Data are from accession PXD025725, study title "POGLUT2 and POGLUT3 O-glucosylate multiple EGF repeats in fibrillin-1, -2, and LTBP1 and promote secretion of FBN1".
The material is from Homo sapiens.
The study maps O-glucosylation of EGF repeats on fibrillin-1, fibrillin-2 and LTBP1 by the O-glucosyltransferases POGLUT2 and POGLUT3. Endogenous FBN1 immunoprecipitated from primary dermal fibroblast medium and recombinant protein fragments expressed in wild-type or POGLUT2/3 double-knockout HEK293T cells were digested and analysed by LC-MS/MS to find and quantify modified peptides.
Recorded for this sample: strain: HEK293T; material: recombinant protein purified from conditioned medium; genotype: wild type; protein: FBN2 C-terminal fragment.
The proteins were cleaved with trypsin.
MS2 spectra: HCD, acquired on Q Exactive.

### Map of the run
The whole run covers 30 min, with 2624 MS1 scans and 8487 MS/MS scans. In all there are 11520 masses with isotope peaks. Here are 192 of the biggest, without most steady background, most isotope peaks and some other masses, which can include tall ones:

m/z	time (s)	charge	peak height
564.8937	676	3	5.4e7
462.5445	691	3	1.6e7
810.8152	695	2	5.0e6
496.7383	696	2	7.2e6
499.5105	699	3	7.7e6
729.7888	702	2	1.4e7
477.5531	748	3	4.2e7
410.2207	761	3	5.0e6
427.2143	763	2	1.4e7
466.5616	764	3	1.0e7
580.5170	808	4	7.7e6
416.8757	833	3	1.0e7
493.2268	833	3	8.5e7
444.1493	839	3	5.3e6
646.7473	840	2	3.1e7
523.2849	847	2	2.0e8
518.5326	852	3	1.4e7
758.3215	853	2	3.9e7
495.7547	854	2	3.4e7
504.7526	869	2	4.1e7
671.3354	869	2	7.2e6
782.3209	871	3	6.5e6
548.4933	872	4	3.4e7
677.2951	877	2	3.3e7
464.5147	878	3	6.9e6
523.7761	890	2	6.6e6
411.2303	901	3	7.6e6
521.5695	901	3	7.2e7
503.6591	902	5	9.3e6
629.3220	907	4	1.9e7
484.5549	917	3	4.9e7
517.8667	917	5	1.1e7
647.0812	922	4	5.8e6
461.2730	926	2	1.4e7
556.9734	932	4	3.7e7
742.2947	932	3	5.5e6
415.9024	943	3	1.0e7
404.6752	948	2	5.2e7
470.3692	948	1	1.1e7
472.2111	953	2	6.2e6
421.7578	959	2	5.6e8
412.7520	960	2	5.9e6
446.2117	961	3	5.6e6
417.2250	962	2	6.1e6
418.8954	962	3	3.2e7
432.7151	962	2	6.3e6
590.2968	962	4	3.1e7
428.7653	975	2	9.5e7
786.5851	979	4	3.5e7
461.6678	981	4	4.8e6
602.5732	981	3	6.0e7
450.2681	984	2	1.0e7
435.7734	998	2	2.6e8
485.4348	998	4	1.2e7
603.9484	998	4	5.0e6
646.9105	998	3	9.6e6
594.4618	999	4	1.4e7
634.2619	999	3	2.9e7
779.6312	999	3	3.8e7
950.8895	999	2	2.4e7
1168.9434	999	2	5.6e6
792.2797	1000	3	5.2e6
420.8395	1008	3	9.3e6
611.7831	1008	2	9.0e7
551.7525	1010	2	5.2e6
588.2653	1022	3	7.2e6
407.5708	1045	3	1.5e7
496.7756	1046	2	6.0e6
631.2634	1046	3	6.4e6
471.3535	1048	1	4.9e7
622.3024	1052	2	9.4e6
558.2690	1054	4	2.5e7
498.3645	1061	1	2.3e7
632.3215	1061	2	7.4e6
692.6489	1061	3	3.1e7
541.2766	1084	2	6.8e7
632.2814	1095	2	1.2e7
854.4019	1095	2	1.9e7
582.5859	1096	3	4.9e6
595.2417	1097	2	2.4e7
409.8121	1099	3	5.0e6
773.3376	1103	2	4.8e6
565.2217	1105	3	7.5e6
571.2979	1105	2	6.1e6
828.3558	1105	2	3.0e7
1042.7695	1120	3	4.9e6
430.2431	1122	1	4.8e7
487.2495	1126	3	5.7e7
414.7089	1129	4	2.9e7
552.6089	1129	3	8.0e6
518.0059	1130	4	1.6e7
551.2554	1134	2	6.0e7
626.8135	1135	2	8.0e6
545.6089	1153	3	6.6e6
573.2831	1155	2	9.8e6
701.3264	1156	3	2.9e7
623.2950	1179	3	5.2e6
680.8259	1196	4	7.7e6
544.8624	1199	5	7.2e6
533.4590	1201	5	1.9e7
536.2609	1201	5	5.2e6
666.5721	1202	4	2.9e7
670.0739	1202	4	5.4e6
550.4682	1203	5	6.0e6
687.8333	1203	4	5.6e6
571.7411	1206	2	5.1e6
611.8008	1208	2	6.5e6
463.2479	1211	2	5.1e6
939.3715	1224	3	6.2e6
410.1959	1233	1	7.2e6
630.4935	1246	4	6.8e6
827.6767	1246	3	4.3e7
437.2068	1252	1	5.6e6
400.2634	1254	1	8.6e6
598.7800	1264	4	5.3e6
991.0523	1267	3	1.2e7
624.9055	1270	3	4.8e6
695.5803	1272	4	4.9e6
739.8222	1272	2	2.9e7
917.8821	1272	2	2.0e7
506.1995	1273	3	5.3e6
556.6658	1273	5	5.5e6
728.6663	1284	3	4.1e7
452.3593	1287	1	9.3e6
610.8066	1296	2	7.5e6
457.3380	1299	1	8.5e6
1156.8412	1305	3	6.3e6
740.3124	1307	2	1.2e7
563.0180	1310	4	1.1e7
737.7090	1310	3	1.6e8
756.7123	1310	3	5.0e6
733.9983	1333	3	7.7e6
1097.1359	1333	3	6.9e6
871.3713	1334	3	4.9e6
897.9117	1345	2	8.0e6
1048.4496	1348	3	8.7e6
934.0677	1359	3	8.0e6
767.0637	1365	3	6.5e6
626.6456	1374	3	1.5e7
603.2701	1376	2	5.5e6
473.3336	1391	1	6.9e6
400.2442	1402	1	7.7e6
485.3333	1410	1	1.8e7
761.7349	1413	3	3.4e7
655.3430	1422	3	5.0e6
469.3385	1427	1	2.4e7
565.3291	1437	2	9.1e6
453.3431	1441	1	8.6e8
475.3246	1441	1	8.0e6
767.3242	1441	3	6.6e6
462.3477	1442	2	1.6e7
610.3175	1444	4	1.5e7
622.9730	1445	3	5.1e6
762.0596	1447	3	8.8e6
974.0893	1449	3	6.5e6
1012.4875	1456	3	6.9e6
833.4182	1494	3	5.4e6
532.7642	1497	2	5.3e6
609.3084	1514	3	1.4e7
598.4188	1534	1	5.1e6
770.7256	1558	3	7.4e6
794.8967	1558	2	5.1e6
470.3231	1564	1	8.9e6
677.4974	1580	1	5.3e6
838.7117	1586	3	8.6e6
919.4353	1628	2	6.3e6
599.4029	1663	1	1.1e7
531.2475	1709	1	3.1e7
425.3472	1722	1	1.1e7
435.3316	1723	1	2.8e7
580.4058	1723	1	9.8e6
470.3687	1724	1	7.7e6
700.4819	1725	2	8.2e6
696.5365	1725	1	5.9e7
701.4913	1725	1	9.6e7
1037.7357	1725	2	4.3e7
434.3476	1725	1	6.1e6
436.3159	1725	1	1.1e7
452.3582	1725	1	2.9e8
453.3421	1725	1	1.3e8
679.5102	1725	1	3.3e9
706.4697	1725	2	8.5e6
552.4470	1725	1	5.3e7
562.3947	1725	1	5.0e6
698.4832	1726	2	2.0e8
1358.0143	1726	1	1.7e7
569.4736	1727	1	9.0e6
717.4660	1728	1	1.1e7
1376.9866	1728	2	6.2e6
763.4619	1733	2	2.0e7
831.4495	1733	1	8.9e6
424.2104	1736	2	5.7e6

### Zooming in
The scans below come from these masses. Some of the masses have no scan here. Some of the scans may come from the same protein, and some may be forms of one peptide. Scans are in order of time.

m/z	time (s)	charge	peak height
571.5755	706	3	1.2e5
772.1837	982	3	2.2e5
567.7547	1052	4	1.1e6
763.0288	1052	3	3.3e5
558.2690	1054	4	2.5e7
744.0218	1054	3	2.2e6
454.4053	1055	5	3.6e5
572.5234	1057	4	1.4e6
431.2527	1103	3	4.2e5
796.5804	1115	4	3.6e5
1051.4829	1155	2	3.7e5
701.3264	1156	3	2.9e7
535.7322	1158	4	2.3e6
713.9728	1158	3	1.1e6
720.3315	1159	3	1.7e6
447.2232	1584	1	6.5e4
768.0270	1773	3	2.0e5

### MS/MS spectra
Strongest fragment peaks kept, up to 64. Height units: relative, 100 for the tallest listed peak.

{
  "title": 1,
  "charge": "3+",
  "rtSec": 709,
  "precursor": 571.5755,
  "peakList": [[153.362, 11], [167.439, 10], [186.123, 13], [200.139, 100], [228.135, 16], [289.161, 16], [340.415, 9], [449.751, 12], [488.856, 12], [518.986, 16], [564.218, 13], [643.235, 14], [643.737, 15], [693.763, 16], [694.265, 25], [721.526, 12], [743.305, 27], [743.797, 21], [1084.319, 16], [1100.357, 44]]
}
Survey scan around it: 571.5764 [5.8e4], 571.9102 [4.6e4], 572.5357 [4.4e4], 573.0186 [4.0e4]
Peptide matches:
#1 NLVTK(+57.02)SEC(+57.02)C(+57.02)C(+57.02)DGGR (40%)
Ion assignments:
289.161: y3
564.218: y5
1100.357: y9
643.235: y10++
693.763: y11++
743.305: y12++
228.135: b2
200.139: a2
643.737: y10++ M+1
694.265: y11++ M+1

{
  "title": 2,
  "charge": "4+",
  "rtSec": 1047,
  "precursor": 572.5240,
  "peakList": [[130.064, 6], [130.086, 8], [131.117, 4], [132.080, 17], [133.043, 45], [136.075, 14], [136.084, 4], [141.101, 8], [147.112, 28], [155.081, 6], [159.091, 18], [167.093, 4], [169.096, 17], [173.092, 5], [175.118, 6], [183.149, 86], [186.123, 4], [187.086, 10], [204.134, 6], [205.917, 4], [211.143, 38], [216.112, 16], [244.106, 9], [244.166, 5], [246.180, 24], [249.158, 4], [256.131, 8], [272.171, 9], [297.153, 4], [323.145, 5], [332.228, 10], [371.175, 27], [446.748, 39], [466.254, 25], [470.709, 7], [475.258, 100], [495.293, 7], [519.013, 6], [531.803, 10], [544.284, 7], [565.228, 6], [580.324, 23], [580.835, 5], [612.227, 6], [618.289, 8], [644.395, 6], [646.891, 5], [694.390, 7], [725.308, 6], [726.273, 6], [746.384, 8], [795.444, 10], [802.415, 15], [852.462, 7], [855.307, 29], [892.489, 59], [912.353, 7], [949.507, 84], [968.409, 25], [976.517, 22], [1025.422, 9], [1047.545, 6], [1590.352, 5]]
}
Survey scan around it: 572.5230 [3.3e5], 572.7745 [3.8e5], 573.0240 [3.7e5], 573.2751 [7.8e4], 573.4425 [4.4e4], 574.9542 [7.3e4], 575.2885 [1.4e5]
Peptide matches:
#1 GWGHQC(+57.02)ELC(+57.02)PLPGTAQYK(+57.02)K (70%)
#2 GWGHQC(+57.02)ELC(+57.02)PLPGTAQYKK(+57.02) (5%)
The fragments leave the site open.
Ion assignments for the first candidate:
147.112: y1
332.228: y2
495.293: y3
694.390: y5
795.444: y6
852.462: y7
949.507: y8
475.258: y8++
531.803: y9++
580.324: y10++
244.106: b2
726.273: b6
855.307: b7
968.409: b8
130.086: y1-NH3
466.254: y8-H2O++
216.112: a2
155.081: internal PG
173.092: internal TA
183.149: internal PL-CO
211.143: internal PL
256.131: internal PGT
323.145: internal GHQ
371.175: internal LC(+57.02)P
618.289: internal PGTAQY
133.043: imm. C(cam)
136.075: imm. Y
159.091: imm. W

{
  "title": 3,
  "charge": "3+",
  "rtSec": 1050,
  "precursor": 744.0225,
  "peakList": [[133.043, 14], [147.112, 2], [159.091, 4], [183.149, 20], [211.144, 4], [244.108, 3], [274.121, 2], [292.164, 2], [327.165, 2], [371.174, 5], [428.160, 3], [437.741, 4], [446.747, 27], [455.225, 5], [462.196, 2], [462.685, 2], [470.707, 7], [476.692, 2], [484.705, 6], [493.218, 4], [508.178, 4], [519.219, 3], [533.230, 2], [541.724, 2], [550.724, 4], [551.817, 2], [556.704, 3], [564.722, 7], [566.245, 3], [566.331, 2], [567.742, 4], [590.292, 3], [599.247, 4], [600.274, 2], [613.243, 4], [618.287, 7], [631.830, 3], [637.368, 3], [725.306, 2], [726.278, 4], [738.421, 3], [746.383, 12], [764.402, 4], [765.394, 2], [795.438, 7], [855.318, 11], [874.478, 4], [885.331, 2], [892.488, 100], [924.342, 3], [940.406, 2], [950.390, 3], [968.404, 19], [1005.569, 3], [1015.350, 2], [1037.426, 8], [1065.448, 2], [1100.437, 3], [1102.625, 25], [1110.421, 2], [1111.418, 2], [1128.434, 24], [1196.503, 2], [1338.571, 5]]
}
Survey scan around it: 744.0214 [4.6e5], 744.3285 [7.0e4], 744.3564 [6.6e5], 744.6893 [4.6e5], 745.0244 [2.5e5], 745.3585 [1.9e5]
Peptide matches:
#1 GWGHQC(+57.02)ELC(+57.02)PLPGTAQYKK (99%)
Ion assignments:
147.112: y1
566.331: y4
637.368: y5
738.421: y6
795.438: y7
892.488: y8
446.747: y8++
1005.569: y9
1102.625: y10
551.817: y10++
631.830: y11++
244.108: b2
566.245: b5
726.278: b6
855.318: b7
428.160: b7++
968.404: b8
484.705: b8++
1128.434: b9
564.722: b9++
613.243: b10++
1338.571: b11
874.478: y8-H2O
437.741: y8-H2O++
950.390: b8-H2O
1110.421: b9-H2O
1111.418: b9-NH3
940.406: a8
1100.437: a9
183.149: internal PL-CO
211.144: internal PL
274.121: internal LC(+57.02)
292.164: internal YK
327.165: internal PGTA
371.174: internal LC(+57.02)P
455.225: internal PGTAQ
618.287: internal PGTAQY
133.043: imm. C(cam)
159.091: imm. W

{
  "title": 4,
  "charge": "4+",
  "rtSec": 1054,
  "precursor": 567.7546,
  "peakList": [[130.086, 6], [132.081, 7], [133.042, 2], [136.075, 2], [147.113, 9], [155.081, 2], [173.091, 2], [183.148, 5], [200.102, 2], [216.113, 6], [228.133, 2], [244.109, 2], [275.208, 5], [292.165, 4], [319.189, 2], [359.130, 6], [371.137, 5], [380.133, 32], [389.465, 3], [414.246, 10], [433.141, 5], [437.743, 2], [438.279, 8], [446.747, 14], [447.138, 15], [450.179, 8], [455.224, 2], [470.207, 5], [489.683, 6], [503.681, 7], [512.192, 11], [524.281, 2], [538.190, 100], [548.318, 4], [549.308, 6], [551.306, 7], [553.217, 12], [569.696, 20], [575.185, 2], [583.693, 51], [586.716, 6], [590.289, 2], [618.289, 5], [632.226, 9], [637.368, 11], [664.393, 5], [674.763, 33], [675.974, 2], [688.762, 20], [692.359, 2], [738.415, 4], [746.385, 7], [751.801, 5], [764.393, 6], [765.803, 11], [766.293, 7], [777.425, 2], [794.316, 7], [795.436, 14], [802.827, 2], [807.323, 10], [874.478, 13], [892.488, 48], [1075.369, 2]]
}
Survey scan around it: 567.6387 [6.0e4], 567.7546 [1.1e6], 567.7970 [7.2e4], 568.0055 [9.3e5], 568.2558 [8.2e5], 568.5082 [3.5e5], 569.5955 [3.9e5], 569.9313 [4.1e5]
Compared with scan 3, the neutral mass is about 37.94 Da heavier. Recurring here: that scan's b2, y1, y5, y6, y7, y8 and y8++. Shifted by that mass, divided by the ion's charge: scan 3's b7++ to 447.138, b8++ to 503.681, b9++ to 583.693, b10++ to 632.226.
Peptide matches:
#1 GWGHQC(+57.02)ELC(+57.02)PLPGTAQYKK + a calcium ion in place of two protons (+37.947 Da) (site open) (90%)
Ion assignments:
147.113: y1
275.208: y2
438.279: y3
637.368: y5
319.189: y5++
738.415: y6
795.436: y7
892.488: y8
446.747: y8++
244.109: b2
447.138: b7++
503.681: b8++
583.693: b9++
632.226: b10++
688.762: b11++
765.803: b13++
130.086: y1-NH3
548.318: y4-H2O
549.308: y4-NH3
777.425: y7-H2O
874.478: y8-H2O
437.743: y8-H2O++
575.185: b9-NH3++
807.323: b14-H2O++
216.113: a2
155.081: internal PG
173.091: internal TA
200.102: internal AQ
292.165: internal YK
455.224: internal PGTAQ
618.289: internal PGTAQY
133.042: imm. C(cam)
136.075: imm. Y

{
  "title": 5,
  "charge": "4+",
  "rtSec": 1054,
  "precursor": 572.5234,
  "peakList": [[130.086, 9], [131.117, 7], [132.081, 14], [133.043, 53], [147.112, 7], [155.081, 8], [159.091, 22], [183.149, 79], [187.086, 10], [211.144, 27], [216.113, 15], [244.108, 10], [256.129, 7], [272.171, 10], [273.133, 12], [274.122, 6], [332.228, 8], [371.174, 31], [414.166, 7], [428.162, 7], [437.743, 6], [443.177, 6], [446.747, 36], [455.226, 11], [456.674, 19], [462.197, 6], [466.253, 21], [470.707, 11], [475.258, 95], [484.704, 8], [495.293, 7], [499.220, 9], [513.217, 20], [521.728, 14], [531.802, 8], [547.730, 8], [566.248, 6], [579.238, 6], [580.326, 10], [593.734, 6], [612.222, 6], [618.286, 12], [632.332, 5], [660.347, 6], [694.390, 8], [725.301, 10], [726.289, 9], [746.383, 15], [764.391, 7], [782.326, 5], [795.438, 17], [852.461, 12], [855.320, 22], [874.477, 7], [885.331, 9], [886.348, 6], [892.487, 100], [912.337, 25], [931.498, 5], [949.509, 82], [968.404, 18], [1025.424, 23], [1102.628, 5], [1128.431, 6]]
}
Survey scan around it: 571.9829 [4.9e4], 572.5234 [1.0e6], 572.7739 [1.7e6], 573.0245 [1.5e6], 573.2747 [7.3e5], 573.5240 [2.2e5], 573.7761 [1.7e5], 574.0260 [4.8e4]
Relative to scan 3, the neutral mass is about 57.02 Da heavier. The peaks in common include that scan's b5, b6, b7, b7++, b8, b8++, b9 and y1. Moved by the same mass, divided by the ion's charge: that scan's y5 to 694.390, y6 to 795.438, y7 to 852.461, y8 to 949.509, y8++ to 475.258.
Peptide matches:
#1 GWGHQC(+57.02)ELC(+57.02)PLPGTAQYK(+57.02)K (90%)
Ion assignments:
147.112: y1
332.228: y2
495.293: y3
694.390: y5
795.438: y6
852.461: y7
949.509: y8
475.258: y8++
531.802: y9++
580.326: y10++
660.347: y11++
244.108: b2
566.248: b5
726.289: b6
855.320: b7
428.162: b7++
968.404: b8
484.704: b8++
1128.431: b9
130.086: y1-NH3
931.498: y8-H2O
466.253: y8-H2O++
216.113: a2
273.133: a3
256.129: internal PGT
371.174: internal LC(+57.02)P
455.226: internal PGTAQ
618.286: internal PGTAQY
133.043: imm. C(cam)
159.091: imm. W

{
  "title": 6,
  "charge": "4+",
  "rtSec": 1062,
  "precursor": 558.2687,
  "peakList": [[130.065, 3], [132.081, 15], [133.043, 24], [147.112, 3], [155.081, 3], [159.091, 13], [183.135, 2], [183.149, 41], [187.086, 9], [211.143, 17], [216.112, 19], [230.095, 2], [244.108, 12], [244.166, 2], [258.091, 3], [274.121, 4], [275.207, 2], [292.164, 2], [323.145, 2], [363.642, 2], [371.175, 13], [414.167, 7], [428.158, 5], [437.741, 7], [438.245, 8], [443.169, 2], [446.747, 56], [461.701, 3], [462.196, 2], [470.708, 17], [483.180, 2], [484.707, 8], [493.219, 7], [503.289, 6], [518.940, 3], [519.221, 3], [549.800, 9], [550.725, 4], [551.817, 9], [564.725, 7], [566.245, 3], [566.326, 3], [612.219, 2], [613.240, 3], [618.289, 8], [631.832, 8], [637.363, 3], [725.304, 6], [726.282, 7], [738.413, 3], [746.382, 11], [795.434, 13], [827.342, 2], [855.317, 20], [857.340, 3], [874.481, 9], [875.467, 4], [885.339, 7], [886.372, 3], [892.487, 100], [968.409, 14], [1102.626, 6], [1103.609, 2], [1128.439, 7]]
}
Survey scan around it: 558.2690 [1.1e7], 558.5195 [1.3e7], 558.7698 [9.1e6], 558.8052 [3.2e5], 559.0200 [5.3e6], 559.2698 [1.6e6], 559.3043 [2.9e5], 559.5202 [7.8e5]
Same neutral mass as scan 3, at another charge and at about the same time. Shared peaks include scan 3's y5, y6, y7, y8, y8++, y10, y10++ and y11++.
Peptide matches:
#1 GWGHQC(+57.02)ELC(+57.02)PLPGTAQYKK (99%)
Ion assignments:
147.112: y1
275.207: y2
566.326: y4
637.363: y5
738.413: y6
795.434: y7
892.487: y8
446.747: y8++
503.289: y9++
1102.626: y10
551.817: y10++
631.832: y11++
244.108: b2
566.245: b5
726.282: b6
363.642: b6++
855.317: b7
428.158: b7++
968.409: b8
484.707: b8++
1128.439: b9
564.725: b9++
613.240: b10++
874.481: y8-H2O
875.467: y8-NH3
437.741: y8-H2O++
216.112: a2
155.081: internal PG
183.149: internal PL-CO
211.143: internal PL
230.095: internal C(+57.02)P-CO
258.091: internal C(+57.02)P
274.121: internal LC(+57.02)
292.164: internal YK
323.145: internal GHQ
371.175: internal LC(+57.02)P
483.180: internal GHQC(+57.02)
618.289: internal PGTAQY
133.043: imm. C(cam)
159.091: imm. W
438.245: y8-H2O++ M+1

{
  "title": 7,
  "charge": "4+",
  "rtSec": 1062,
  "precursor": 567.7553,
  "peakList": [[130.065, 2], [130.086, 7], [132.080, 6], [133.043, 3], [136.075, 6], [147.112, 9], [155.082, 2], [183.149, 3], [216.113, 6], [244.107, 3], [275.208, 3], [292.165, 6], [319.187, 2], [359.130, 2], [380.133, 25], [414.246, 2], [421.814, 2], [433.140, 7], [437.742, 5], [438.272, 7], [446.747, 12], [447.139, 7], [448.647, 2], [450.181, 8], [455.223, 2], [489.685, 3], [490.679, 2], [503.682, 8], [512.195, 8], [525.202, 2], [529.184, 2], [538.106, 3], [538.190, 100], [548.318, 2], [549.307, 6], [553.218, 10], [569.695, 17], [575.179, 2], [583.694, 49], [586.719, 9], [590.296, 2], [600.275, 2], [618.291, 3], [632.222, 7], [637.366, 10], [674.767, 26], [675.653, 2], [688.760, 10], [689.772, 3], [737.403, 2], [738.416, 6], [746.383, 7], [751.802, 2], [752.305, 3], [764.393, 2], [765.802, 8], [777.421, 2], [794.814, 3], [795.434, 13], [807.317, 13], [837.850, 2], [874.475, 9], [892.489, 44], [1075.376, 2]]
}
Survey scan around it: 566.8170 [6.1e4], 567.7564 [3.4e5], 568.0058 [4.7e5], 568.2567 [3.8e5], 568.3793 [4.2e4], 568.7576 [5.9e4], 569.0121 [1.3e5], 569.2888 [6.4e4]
Same precursor as scan 4 and at about the same time. Recurring here: scan 4's y2, y3, y5, y5++, y6, y7, y8 and y8++.
Peptide matches:
#1 GWGHQC(+57.02)ELC(+57.02)PLPGTAQYKK and a calcium ion in place of two protons (+37.947 Da), position not fixed by the fragments (90%)
Ion assignments:
147.112: y1
275.208: y2
438.272: y3
637.366: y5
319.187: y5++
738.416: y6
795.434: y7
892.489: y8
446.747: y8++
244.107: b2
447.139: b7++
503.682: b8++
583.694: b9++
632.222: b10++
688.760: b11++
765.802: b13++
130.086: y1-NH3
548.318: y4-H2O
549.307: y4-NH3
777.421: y7-H2O
874.475: y8-H2O
437.742: y8-H2O++
575.179: b9-NH3++
807.317: b14-H2O++
216.113: a2
155.082: internal PG
292.165: internal YK
455.223: internal PGTAQ
618.291: internal PGTAQY
133.043: imm. C(cam)
136.075: imm. Y

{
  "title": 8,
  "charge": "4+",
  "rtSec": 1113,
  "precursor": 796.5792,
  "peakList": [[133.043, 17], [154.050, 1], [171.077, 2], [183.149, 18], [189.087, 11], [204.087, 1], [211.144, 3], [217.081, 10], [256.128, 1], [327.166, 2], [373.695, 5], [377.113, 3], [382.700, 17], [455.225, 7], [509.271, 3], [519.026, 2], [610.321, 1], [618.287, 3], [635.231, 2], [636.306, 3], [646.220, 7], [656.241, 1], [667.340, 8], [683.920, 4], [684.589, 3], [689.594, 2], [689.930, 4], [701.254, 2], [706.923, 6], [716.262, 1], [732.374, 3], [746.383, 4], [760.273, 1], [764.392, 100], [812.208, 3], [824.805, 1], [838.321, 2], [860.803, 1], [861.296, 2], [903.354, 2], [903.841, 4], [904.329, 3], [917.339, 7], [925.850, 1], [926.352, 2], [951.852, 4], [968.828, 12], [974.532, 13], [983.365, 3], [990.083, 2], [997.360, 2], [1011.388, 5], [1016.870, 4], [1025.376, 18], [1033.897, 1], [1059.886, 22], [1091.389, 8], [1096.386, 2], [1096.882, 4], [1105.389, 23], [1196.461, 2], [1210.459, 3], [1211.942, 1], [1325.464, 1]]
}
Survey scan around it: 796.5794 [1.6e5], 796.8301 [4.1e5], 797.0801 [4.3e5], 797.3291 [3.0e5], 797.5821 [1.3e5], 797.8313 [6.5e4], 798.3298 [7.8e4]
Peptide matches:
#1 SEC(+57.02)C(+57.02)C(+57.02)DGGRGWGHQC(+57.02)ELC(+57.02)PLPGTAQYK (90%)
Ion assignments:
509.271: y4
610.321: y5
667.340: y6
764.392: y7
382.700: y7++
974.532: y9
217.081: b2
377.113: b3
812.208: b6
760.273: b13++
968.828: b16++
646.220: b16+++
1025.376: b17++
683.920: b17+++
1105.389: b18++
1210.459: b20++
746.383: y7-H2O
373.695: y7-H2O++
1016.870: b17-NH3++
1096.386: b18-H2O++
1096.882: b18-NH3++
189.087: a2
183.149: internal PL-CO
211.144: internal PL
256.128: internal PGT
327.166: internal PGTA
455.225: internal PGTAQ
618.287: internal PGTAQY
133.043: imm. C(cam)

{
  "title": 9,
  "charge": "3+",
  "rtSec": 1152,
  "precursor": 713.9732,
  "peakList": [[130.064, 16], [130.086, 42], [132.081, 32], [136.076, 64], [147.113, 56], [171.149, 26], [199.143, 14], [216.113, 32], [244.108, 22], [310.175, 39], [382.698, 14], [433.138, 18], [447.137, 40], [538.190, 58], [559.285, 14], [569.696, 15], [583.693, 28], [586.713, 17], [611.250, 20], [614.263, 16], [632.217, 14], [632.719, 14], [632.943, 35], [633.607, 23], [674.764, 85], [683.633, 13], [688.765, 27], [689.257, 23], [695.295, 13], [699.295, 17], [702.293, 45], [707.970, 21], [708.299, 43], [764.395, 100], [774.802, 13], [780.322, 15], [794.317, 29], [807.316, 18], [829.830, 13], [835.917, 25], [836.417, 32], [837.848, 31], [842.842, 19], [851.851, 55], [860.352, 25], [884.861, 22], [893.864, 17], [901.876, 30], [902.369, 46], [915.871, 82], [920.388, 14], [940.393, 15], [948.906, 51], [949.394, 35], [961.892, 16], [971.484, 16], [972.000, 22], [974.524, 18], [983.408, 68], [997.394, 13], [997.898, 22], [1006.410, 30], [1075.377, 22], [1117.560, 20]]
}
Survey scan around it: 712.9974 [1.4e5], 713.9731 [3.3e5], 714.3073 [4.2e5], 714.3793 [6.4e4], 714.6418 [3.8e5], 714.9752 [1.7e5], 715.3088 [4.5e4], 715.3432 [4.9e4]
Compared with scan 4, this peptide measures about 128.09 Da lighter. Recurring here: scan 4's b2, b7++, b9++, b10++, b11++ and y1. Moved by the same mass, divided by the ion's charge: that scan's y8 to 764.395 (y7 here), y8++ to 382.698 (y7++ here).
Peptide matches:
#1 GWGHQC(+57.02)ELC(+57.02)PLPGTAQYK and a calcium ion in place of two protons (+37.947 Da), position not fixed by the fragments (90%)
Ion assignments:
147.113: y1
310.175: y2
764.395: y7
382.698: y7++
974.524: y9
920.388: y15++
948.906: y16++
632.943: y16+++
244.108: b2
447.137: b7++
583.693: b9++
632.217: b10++
688.765: b11++
851.851: b15++
915.871: b16++
997.394: b17++
130.086: y1-NH3
699.295: y12-NH3++
940.393: y16-NH3++
807.316: b14-H2O++
842.842: b15-H2O++
216.113: a2
707.970: precursor-H2O+++
708.299: precursor-NH3+++
136.076: imm. Y
632.719: b10++ M+1
997.898: b17++ M+1

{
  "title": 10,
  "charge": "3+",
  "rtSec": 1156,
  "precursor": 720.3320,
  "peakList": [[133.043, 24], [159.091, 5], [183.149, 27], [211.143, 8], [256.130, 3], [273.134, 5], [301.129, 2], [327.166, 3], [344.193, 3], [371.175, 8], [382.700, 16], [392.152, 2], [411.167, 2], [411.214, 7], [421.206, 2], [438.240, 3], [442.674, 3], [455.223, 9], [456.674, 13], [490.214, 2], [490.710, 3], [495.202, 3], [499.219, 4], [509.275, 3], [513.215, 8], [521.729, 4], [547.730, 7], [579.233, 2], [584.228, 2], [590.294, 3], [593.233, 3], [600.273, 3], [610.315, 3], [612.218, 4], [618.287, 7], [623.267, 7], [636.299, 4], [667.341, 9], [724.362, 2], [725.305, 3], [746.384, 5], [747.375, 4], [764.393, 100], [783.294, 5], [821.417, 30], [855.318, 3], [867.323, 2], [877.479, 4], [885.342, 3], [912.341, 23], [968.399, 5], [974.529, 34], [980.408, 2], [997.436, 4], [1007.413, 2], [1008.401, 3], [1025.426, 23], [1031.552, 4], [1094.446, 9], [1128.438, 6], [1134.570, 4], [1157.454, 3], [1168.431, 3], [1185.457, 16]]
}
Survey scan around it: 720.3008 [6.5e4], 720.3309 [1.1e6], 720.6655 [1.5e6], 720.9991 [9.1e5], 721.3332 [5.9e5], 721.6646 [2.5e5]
Peptide matches:
#1 (+57.02)-GWGHQC(+57.02)ELC(+57.02)PLPGTAQYK (40%)
#2 GWGH(+57.02)QC(+57.02)ELC(+57.02)PLPGTAQYK (35%)
The fragments leave the site open.
Ion assignments for the first candidate:
438.240: y3
509.275: y4
610.315: y5
667.341: y6
764.393: y7
382.700: y7++
877.479: y8
974.529: y9
1134.570: y10
301.129: b2
623.267: b5
783.294: b6
392.152: b6++
912.341: b7
456.674: b7++
1025.426: b8
513.215: b8++
1185.457: b9
593.233: b9++
421.206: y3-NH3
746.384: y7-H2O
747.375: y7-NH3
1007.413: b8-H2O
1008.401: b8-NH3
1168.431: b9-NH3
584.228: b9-H2O++
273.134: a2
997.436: a8
1157.454: a9
183.149: internal PL-CO
211.143: internal PL
256.130: internal PGT
327.166: internal PGTA
371.175: internal LC(+57.02)P
455.223: internal PGTAQ
618.287: internal PGTAQY
133.043: imm. C(cam)
159.091: imm. W

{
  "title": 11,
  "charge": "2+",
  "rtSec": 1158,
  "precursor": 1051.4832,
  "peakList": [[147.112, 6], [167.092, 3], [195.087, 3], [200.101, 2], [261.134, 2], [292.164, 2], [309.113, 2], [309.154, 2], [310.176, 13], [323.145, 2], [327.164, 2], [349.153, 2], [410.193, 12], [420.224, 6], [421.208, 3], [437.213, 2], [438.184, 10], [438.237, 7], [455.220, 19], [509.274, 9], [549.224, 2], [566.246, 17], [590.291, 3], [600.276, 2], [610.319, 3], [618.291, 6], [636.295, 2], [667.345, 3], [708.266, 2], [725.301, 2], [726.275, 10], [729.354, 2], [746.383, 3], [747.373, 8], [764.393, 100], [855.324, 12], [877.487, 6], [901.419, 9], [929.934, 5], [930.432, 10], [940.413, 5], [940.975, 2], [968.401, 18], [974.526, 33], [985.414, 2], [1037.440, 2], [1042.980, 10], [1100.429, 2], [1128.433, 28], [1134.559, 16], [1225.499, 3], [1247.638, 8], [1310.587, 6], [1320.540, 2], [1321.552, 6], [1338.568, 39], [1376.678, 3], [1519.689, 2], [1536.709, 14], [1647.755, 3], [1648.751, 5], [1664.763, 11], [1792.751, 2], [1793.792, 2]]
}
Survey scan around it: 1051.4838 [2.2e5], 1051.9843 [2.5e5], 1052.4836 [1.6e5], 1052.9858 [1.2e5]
Relative to scan 9, the neutral mass is about 37.95 Da lighter. The peaks in common include scan 9's y1, y2, y7 and y9. Shifted by that mass, divided by the ion's charge: scan 9's y15++ to 901.419, y16++ to 929.934.
Peptide matches:
#1 GWGHQC(+57.02)ELC(+57.02)PLPGTAQYK (99%)
Ion assignments:
147.112: y1
310.176: y2
438.237: y3
509.274: y4
610.319: y5
667.345: y6
764.393: y7
877.487: y8
974.526: y9
1134.559: y10
1247.638: y11
1376.678: y12
1536.709: y13
901.419: y15++
929.934: y16++
438.184: b4
566.246: b5
726.275: b6
855.324: b7
968.401: b8
1128.433: b9
1225.499: b10
1338.568: b11
1664.763: b15
292.164: y2-H2O
420.224: y3-H2O
421.208: y3-NH3
746.383: y7-H2O
747.373: y7-NH3
1519.689: y13-NH3
1647.755: y14-NH3
549.224: b5-NH3
708.266: b6-H2O
1320.540: b11-H2O
1321.552: b11-NH3
410.193: a4
940.413: a8
1042.980: precursor-NH3++
167.092: internal GH-CO
195.087: internal GH
200.101: internal AQ
323.145: internal GHQ
327.164: internal PGTA
618.291: internal PGTAQY
930.432: y16++ M+1
1648.751: y14-NH3 M+1

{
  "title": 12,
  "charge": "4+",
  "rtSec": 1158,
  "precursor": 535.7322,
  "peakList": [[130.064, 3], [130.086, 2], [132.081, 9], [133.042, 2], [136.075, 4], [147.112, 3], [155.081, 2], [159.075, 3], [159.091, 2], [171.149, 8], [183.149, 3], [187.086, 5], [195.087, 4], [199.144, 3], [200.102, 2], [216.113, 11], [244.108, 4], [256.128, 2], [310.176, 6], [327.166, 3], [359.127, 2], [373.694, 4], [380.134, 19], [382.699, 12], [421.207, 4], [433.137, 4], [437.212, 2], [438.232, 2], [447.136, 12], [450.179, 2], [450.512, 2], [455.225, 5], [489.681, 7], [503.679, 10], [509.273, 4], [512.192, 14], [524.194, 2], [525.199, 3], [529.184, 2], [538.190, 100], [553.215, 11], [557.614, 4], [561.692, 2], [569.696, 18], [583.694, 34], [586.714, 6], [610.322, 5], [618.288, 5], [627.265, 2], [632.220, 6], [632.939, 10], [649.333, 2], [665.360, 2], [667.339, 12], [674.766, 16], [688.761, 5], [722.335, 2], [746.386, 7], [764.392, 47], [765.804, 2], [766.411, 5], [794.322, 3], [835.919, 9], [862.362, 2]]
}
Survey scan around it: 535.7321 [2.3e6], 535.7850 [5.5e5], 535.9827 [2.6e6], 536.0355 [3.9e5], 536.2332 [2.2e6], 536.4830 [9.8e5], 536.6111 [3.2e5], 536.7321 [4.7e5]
Same neutral mass as scan 9, at another charge and at about the same time. Shared peaks include that scan's b9++, b10++, b11++, y1, y2, y7, y7++ and y16+++.
Peptide matches:
#1 GWGHQC(+57.02)ELC(+57.02)PLPGTAQYK plus a calcium ion in place of two protons (+37.947 Da), site not determined (90%)
Ion assignments:
147.112: y1
310.176: y2
438.232: y3
509.273: y4
610.322: y5
667.339: y6
764.392: y7
382.699: y7++
632.939: y16+++
244.108: b2
447.136: b7++
503.679: b8++
583.694: b9++
632.220: b10++
688.761: b11++
765.804: b13++
130.086: y1-NH3
421.207: y3-NH3
649.333: y6-H2O
746.386: y7-H2O
373.694: y7-H2O++
216.113: a2
155.081: internal PG
159.075: internal GT
195.087: internal GH
200.102: internal AQ
256.128: internal PGT
327.166: internal PGTA
455.225: internal PGTAQ
618.288: internal PGTAQY
133.042: imm. C(cam)
136.075: imm. Y
159.091: imm. W

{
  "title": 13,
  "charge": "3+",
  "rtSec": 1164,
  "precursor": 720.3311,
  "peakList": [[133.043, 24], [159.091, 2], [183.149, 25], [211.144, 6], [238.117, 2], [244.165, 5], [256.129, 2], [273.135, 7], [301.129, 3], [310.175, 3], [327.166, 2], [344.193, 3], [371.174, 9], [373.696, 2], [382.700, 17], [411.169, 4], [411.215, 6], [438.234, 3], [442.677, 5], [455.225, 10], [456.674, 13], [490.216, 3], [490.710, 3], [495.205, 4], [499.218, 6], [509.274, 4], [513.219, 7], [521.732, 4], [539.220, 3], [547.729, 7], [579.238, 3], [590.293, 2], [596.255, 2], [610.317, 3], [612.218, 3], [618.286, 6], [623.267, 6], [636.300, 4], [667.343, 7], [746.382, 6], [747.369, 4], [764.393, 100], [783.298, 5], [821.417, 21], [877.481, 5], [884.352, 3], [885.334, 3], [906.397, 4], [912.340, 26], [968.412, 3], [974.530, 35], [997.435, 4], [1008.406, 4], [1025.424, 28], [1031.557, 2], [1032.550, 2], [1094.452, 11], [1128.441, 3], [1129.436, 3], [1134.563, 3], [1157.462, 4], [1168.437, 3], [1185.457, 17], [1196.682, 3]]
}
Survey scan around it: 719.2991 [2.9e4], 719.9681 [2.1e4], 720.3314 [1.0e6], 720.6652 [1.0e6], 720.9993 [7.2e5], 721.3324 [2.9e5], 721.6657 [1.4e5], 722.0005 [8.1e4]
Peptide matches:
#1 (+57.02)-GWGHQC(+57.02)ELC(+57.02)PLPGTAQYK (50%)
#2 GWGH(+57.02)QC(+57.02)ELC(+57.02)PLPGTAQYK (25%)
The fragments leave the site open.
Ion assignments for the first candidate:
310.175: y2
438.234: y3
509.274: y4
610.317: y5
667.343: y6
764.393: y7
382.700: y7++
877.481: y8
974.530: y9
1134.563: y10
301.129: b2
495.205: b4
623.267: b5
783.298: b6
912.340: b7
456.674: b7++
1025.424: b8
513.219: b8++
1185.457: b9
746.382: y7-H2O
747.369: y7-NH3
373.696: y7-H2O++
1008.406: b8-NH3
1168.437: b9-NH3
273.135: a2
884.352: a7
997.435: a8
1157.462: a9
183.149: internal PL-CO
211.144: internal PL
238.117: internal PGT-H2O
256.129: internal PGT
327.166: internal PGTA
371.174: internal LC(+57.02)P
455.225: internal PGTAQ
618.286: internal PGTAQY
133.043: imm. C(cam)
159.091: imm. W

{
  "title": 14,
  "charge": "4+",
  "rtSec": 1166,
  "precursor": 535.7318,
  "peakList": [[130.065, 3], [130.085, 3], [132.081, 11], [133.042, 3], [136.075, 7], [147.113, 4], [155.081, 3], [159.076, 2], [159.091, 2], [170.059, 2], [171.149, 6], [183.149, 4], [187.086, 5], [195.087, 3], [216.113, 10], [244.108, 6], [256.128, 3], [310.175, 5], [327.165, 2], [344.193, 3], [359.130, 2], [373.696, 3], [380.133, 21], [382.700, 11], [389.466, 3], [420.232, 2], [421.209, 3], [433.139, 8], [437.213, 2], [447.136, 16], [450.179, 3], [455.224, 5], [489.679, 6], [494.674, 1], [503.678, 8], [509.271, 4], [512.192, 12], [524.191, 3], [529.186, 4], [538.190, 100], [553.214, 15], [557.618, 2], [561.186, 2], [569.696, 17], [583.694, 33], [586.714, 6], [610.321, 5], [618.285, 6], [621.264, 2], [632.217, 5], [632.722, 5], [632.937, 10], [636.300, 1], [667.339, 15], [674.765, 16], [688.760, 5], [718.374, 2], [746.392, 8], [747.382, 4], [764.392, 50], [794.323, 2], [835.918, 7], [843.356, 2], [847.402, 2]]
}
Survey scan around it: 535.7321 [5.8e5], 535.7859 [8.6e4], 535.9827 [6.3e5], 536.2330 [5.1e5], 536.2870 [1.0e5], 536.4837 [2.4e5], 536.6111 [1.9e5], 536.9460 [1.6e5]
The same neutral mass as scan 9, at another charge and at about the same time. The peaks in common include that scan's b9++, b10++, b11++, y1, y2, y7, y7++ and y16+++.
Peptide matches:
#1 GWGHQC(+57.02)ELC(+57.02)PLPGTAQYK, carrying a calcium ion in place of two protons (+37.947 Da) at an undetermined site (90%)
Ion assignments:
147.113: y1
310.175: y2
509.271: y4
610.321: y5
667.339: y6
764.392: y7
382.700: y7++
632.937: y16+++
244.108: b2
447.136: b7++
503.678: b8++
583.694: b9++
632.217: b10++
688.760: b11++
130.085: y1-NH3
421.209: y3-NH3
373.696: y7-H2O++
843.356: y14-NH3++
494.674: b8-H2O++
216.113: a2
155.081: internal PG
159.076: internal GT
195.087: internal GH
256.128: internal PGT
327.165: internal PGTA
455.224: internal PGTAQ
618.285: internal PGTAQY
133.042: imm. C(cam)
136.075: imm. Y
159.091: imm. W
632.722: b10++ M+1

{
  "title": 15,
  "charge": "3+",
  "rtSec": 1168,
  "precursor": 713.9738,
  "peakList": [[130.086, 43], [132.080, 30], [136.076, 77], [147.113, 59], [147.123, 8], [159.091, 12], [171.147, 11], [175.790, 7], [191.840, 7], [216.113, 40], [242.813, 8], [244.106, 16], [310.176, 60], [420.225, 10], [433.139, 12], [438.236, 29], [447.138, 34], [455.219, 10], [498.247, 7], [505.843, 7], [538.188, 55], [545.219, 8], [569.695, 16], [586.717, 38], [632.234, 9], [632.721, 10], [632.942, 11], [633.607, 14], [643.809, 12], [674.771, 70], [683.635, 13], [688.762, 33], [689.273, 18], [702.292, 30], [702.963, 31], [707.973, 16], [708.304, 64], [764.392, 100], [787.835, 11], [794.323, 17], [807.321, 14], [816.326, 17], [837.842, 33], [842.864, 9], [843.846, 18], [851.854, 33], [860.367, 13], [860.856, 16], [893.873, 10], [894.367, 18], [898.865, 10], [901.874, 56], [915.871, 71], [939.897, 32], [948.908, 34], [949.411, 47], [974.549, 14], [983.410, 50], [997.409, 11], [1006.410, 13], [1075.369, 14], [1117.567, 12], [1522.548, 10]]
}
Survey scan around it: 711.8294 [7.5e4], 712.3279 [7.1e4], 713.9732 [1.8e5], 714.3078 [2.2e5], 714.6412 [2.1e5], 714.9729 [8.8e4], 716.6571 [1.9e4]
The same neutral mass as scan 12, at another charge and at about the same time. The peaks in common include scan 12's b2, b7++, b11++, y1, y2, y3, y7 and y16+++.
Peptide matches:
#1 GWGHQC(+57.02)ELC(+57.02)PLPGTAQYK with a calcium ion in place of two protons (+37.947 Da) (unlocalised) (90%)
Ion assignments:
147.113: y1
310.176: y2
438.236: y3
764.392: y7
787.835: y13++
948.908: y16++
632.942: y16+++
244.106: b2
447.138: b7++
688.762: b11++
816.326: b14++
851.854: b15++
915.871: b16++
997.409: b17++
130.086: y1-NH3
420.225: y3-H2O
842.864: y14-H2O++
939.897: y16-H2O++
807.321: b14-H2O++
216.113: a2
707.973: precursor-H2O+++
708.304: precursor-NH3+++
136.076: imm. Y
159.091: imm. W
949.411: y16++ M+1

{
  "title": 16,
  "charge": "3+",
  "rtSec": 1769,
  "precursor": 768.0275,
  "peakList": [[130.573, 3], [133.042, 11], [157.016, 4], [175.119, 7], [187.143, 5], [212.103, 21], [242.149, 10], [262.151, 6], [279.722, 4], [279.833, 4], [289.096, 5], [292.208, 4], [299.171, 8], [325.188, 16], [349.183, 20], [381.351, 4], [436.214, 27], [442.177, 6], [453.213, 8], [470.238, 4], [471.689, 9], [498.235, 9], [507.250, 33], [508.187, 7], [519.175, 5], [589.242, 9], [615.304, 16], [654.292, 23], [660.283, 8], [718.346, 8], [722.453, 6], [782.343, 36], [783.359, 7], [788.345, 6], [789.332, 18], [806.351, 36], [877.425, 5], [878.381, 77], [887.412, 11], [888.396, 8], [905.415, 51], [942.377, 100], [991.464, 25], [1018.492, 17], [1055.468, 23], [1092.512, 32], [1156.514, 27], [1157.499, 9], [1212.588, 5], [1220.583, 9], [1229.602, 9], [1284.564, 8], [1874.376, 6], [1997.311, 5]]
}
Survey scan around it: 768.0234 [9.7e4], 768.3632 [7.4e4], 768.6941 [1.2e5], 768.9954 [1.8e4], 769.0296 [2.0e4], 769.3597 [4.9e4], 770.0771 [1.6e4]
Peptide matches:
#1 QGLC(+57.02)FAEVLQTIC(+57.02)QM(+15.99)ASSSR (99%)
Ion assignments:
175.119: y1
262.151: y2
349.183: y3
436.214: y4
507.250: y5
654.292: y6
782.343: y7
942.377: y8
471.689: y8++
1055.468: y9
1156.514: y10
1284.564: y11
299.171: b3
806.351: b7
905.415: b8
1018.492: b9
718.346: y7-CH4SO
878.381: y8-CH4SO
991.464: y9-CH4SO
1092.512: y10-CH4SO
442.177: b4-NH3
589.242: b5-NH3
660.283: b6-NH3
788.345: b7-H2O
789.332: b7-NH3
887.412: b8-H2O
888.396: b8-NH3
1229.602: b11-H2O
877.425: a8
242.149: internal LQ
289.096: internal C(+57.02)Q
508.187: internal C(+57.02)FAE
133.042: imm. C(cam)

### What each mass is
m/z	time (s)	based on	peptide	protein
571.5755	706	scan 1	NLVTK(+57.02)SEC(+57.02)C(+57.02)C(+57.02)DGGR (only a guess)	FBN2, if the peptide is right
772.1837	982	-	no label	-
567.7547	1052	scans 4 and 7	GWGHQC(+57.02)ELC(+57.02)PLPGTAQYKK plus a calcium ion in place of two protons (+37.947 Da), site not determined	FBN2
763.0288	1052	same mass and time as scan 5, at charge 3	GWGHQC(+57.02)ELC(+57.02)PLPGTAQYK(+57.02)K	FBN2
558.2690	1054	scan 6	GWGHQC(+57.02)ELC(+57.02)PLPGTAQYKK	FBN2
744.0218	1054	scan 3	GWGHQC(+57.02)ELC(+57.02)PLPGTAQYKK	FBN2
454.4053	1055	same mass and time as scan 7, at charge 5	GWGHQC(+57.02)ELC(+57.02)PLPGTAQYKK plus a calcium ion in place of two protons (+37.947 Da), site not determined	FBN2
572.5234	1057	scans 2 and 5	GWGHQC(+57.02)ELC(+57.02)PLPGTAQYK(+57.02)K	FBN2
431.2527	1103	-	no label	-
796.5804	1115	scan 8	SEC(+57.02)C(+57.02)C(+57.02)DGGRGWGHQC(+57.02)ELC(+57.02)PLPGTAQYK	FBN2
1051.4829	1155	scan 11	GWGHQC(+57.02)ELC(+57.02)PLPGTAQYK	FBN2
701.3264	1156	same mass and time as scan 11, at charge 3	GWGHQC(+57.02)ELC(+57.02)PLPGTAQYK	FBN2
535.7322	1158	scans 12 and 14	GWGHQC(+57.02)ELC(+57.02)PLPGTAQYK with a calcium ion in place of two protons (+37.947 Da) (unlocalised)	FBN2
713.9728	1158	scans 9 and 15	GWGHQC(+57.02)ELC(+57.02)PLPGTAQYK with a calcium ion in place of two protons (+37.947 Da); the site is not settled	FBN2
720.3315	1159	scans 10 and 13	(+57.02)-GWGHQC(+57.02)ELC(+57.02)PLPGTAQYK (only a guess)	FBN2, if the peptide is right
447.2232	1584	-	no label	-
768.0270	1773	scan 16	QGLC(+57.02)FAEVLQTIC(+57.02)QM(+15.99)ASSSR	FBN2

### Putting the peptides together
- Scans 3, 4, 5, 6, 7, 8, 9, 11, 12, 14, 15 and 16: 4 peptides of Fibrillin-2 (FBN2, P35556). These scans cover residues 2383-2402 and 2408-2435 of its 2912 residues. Scans 1, 2, 10 and 13 may belong here too.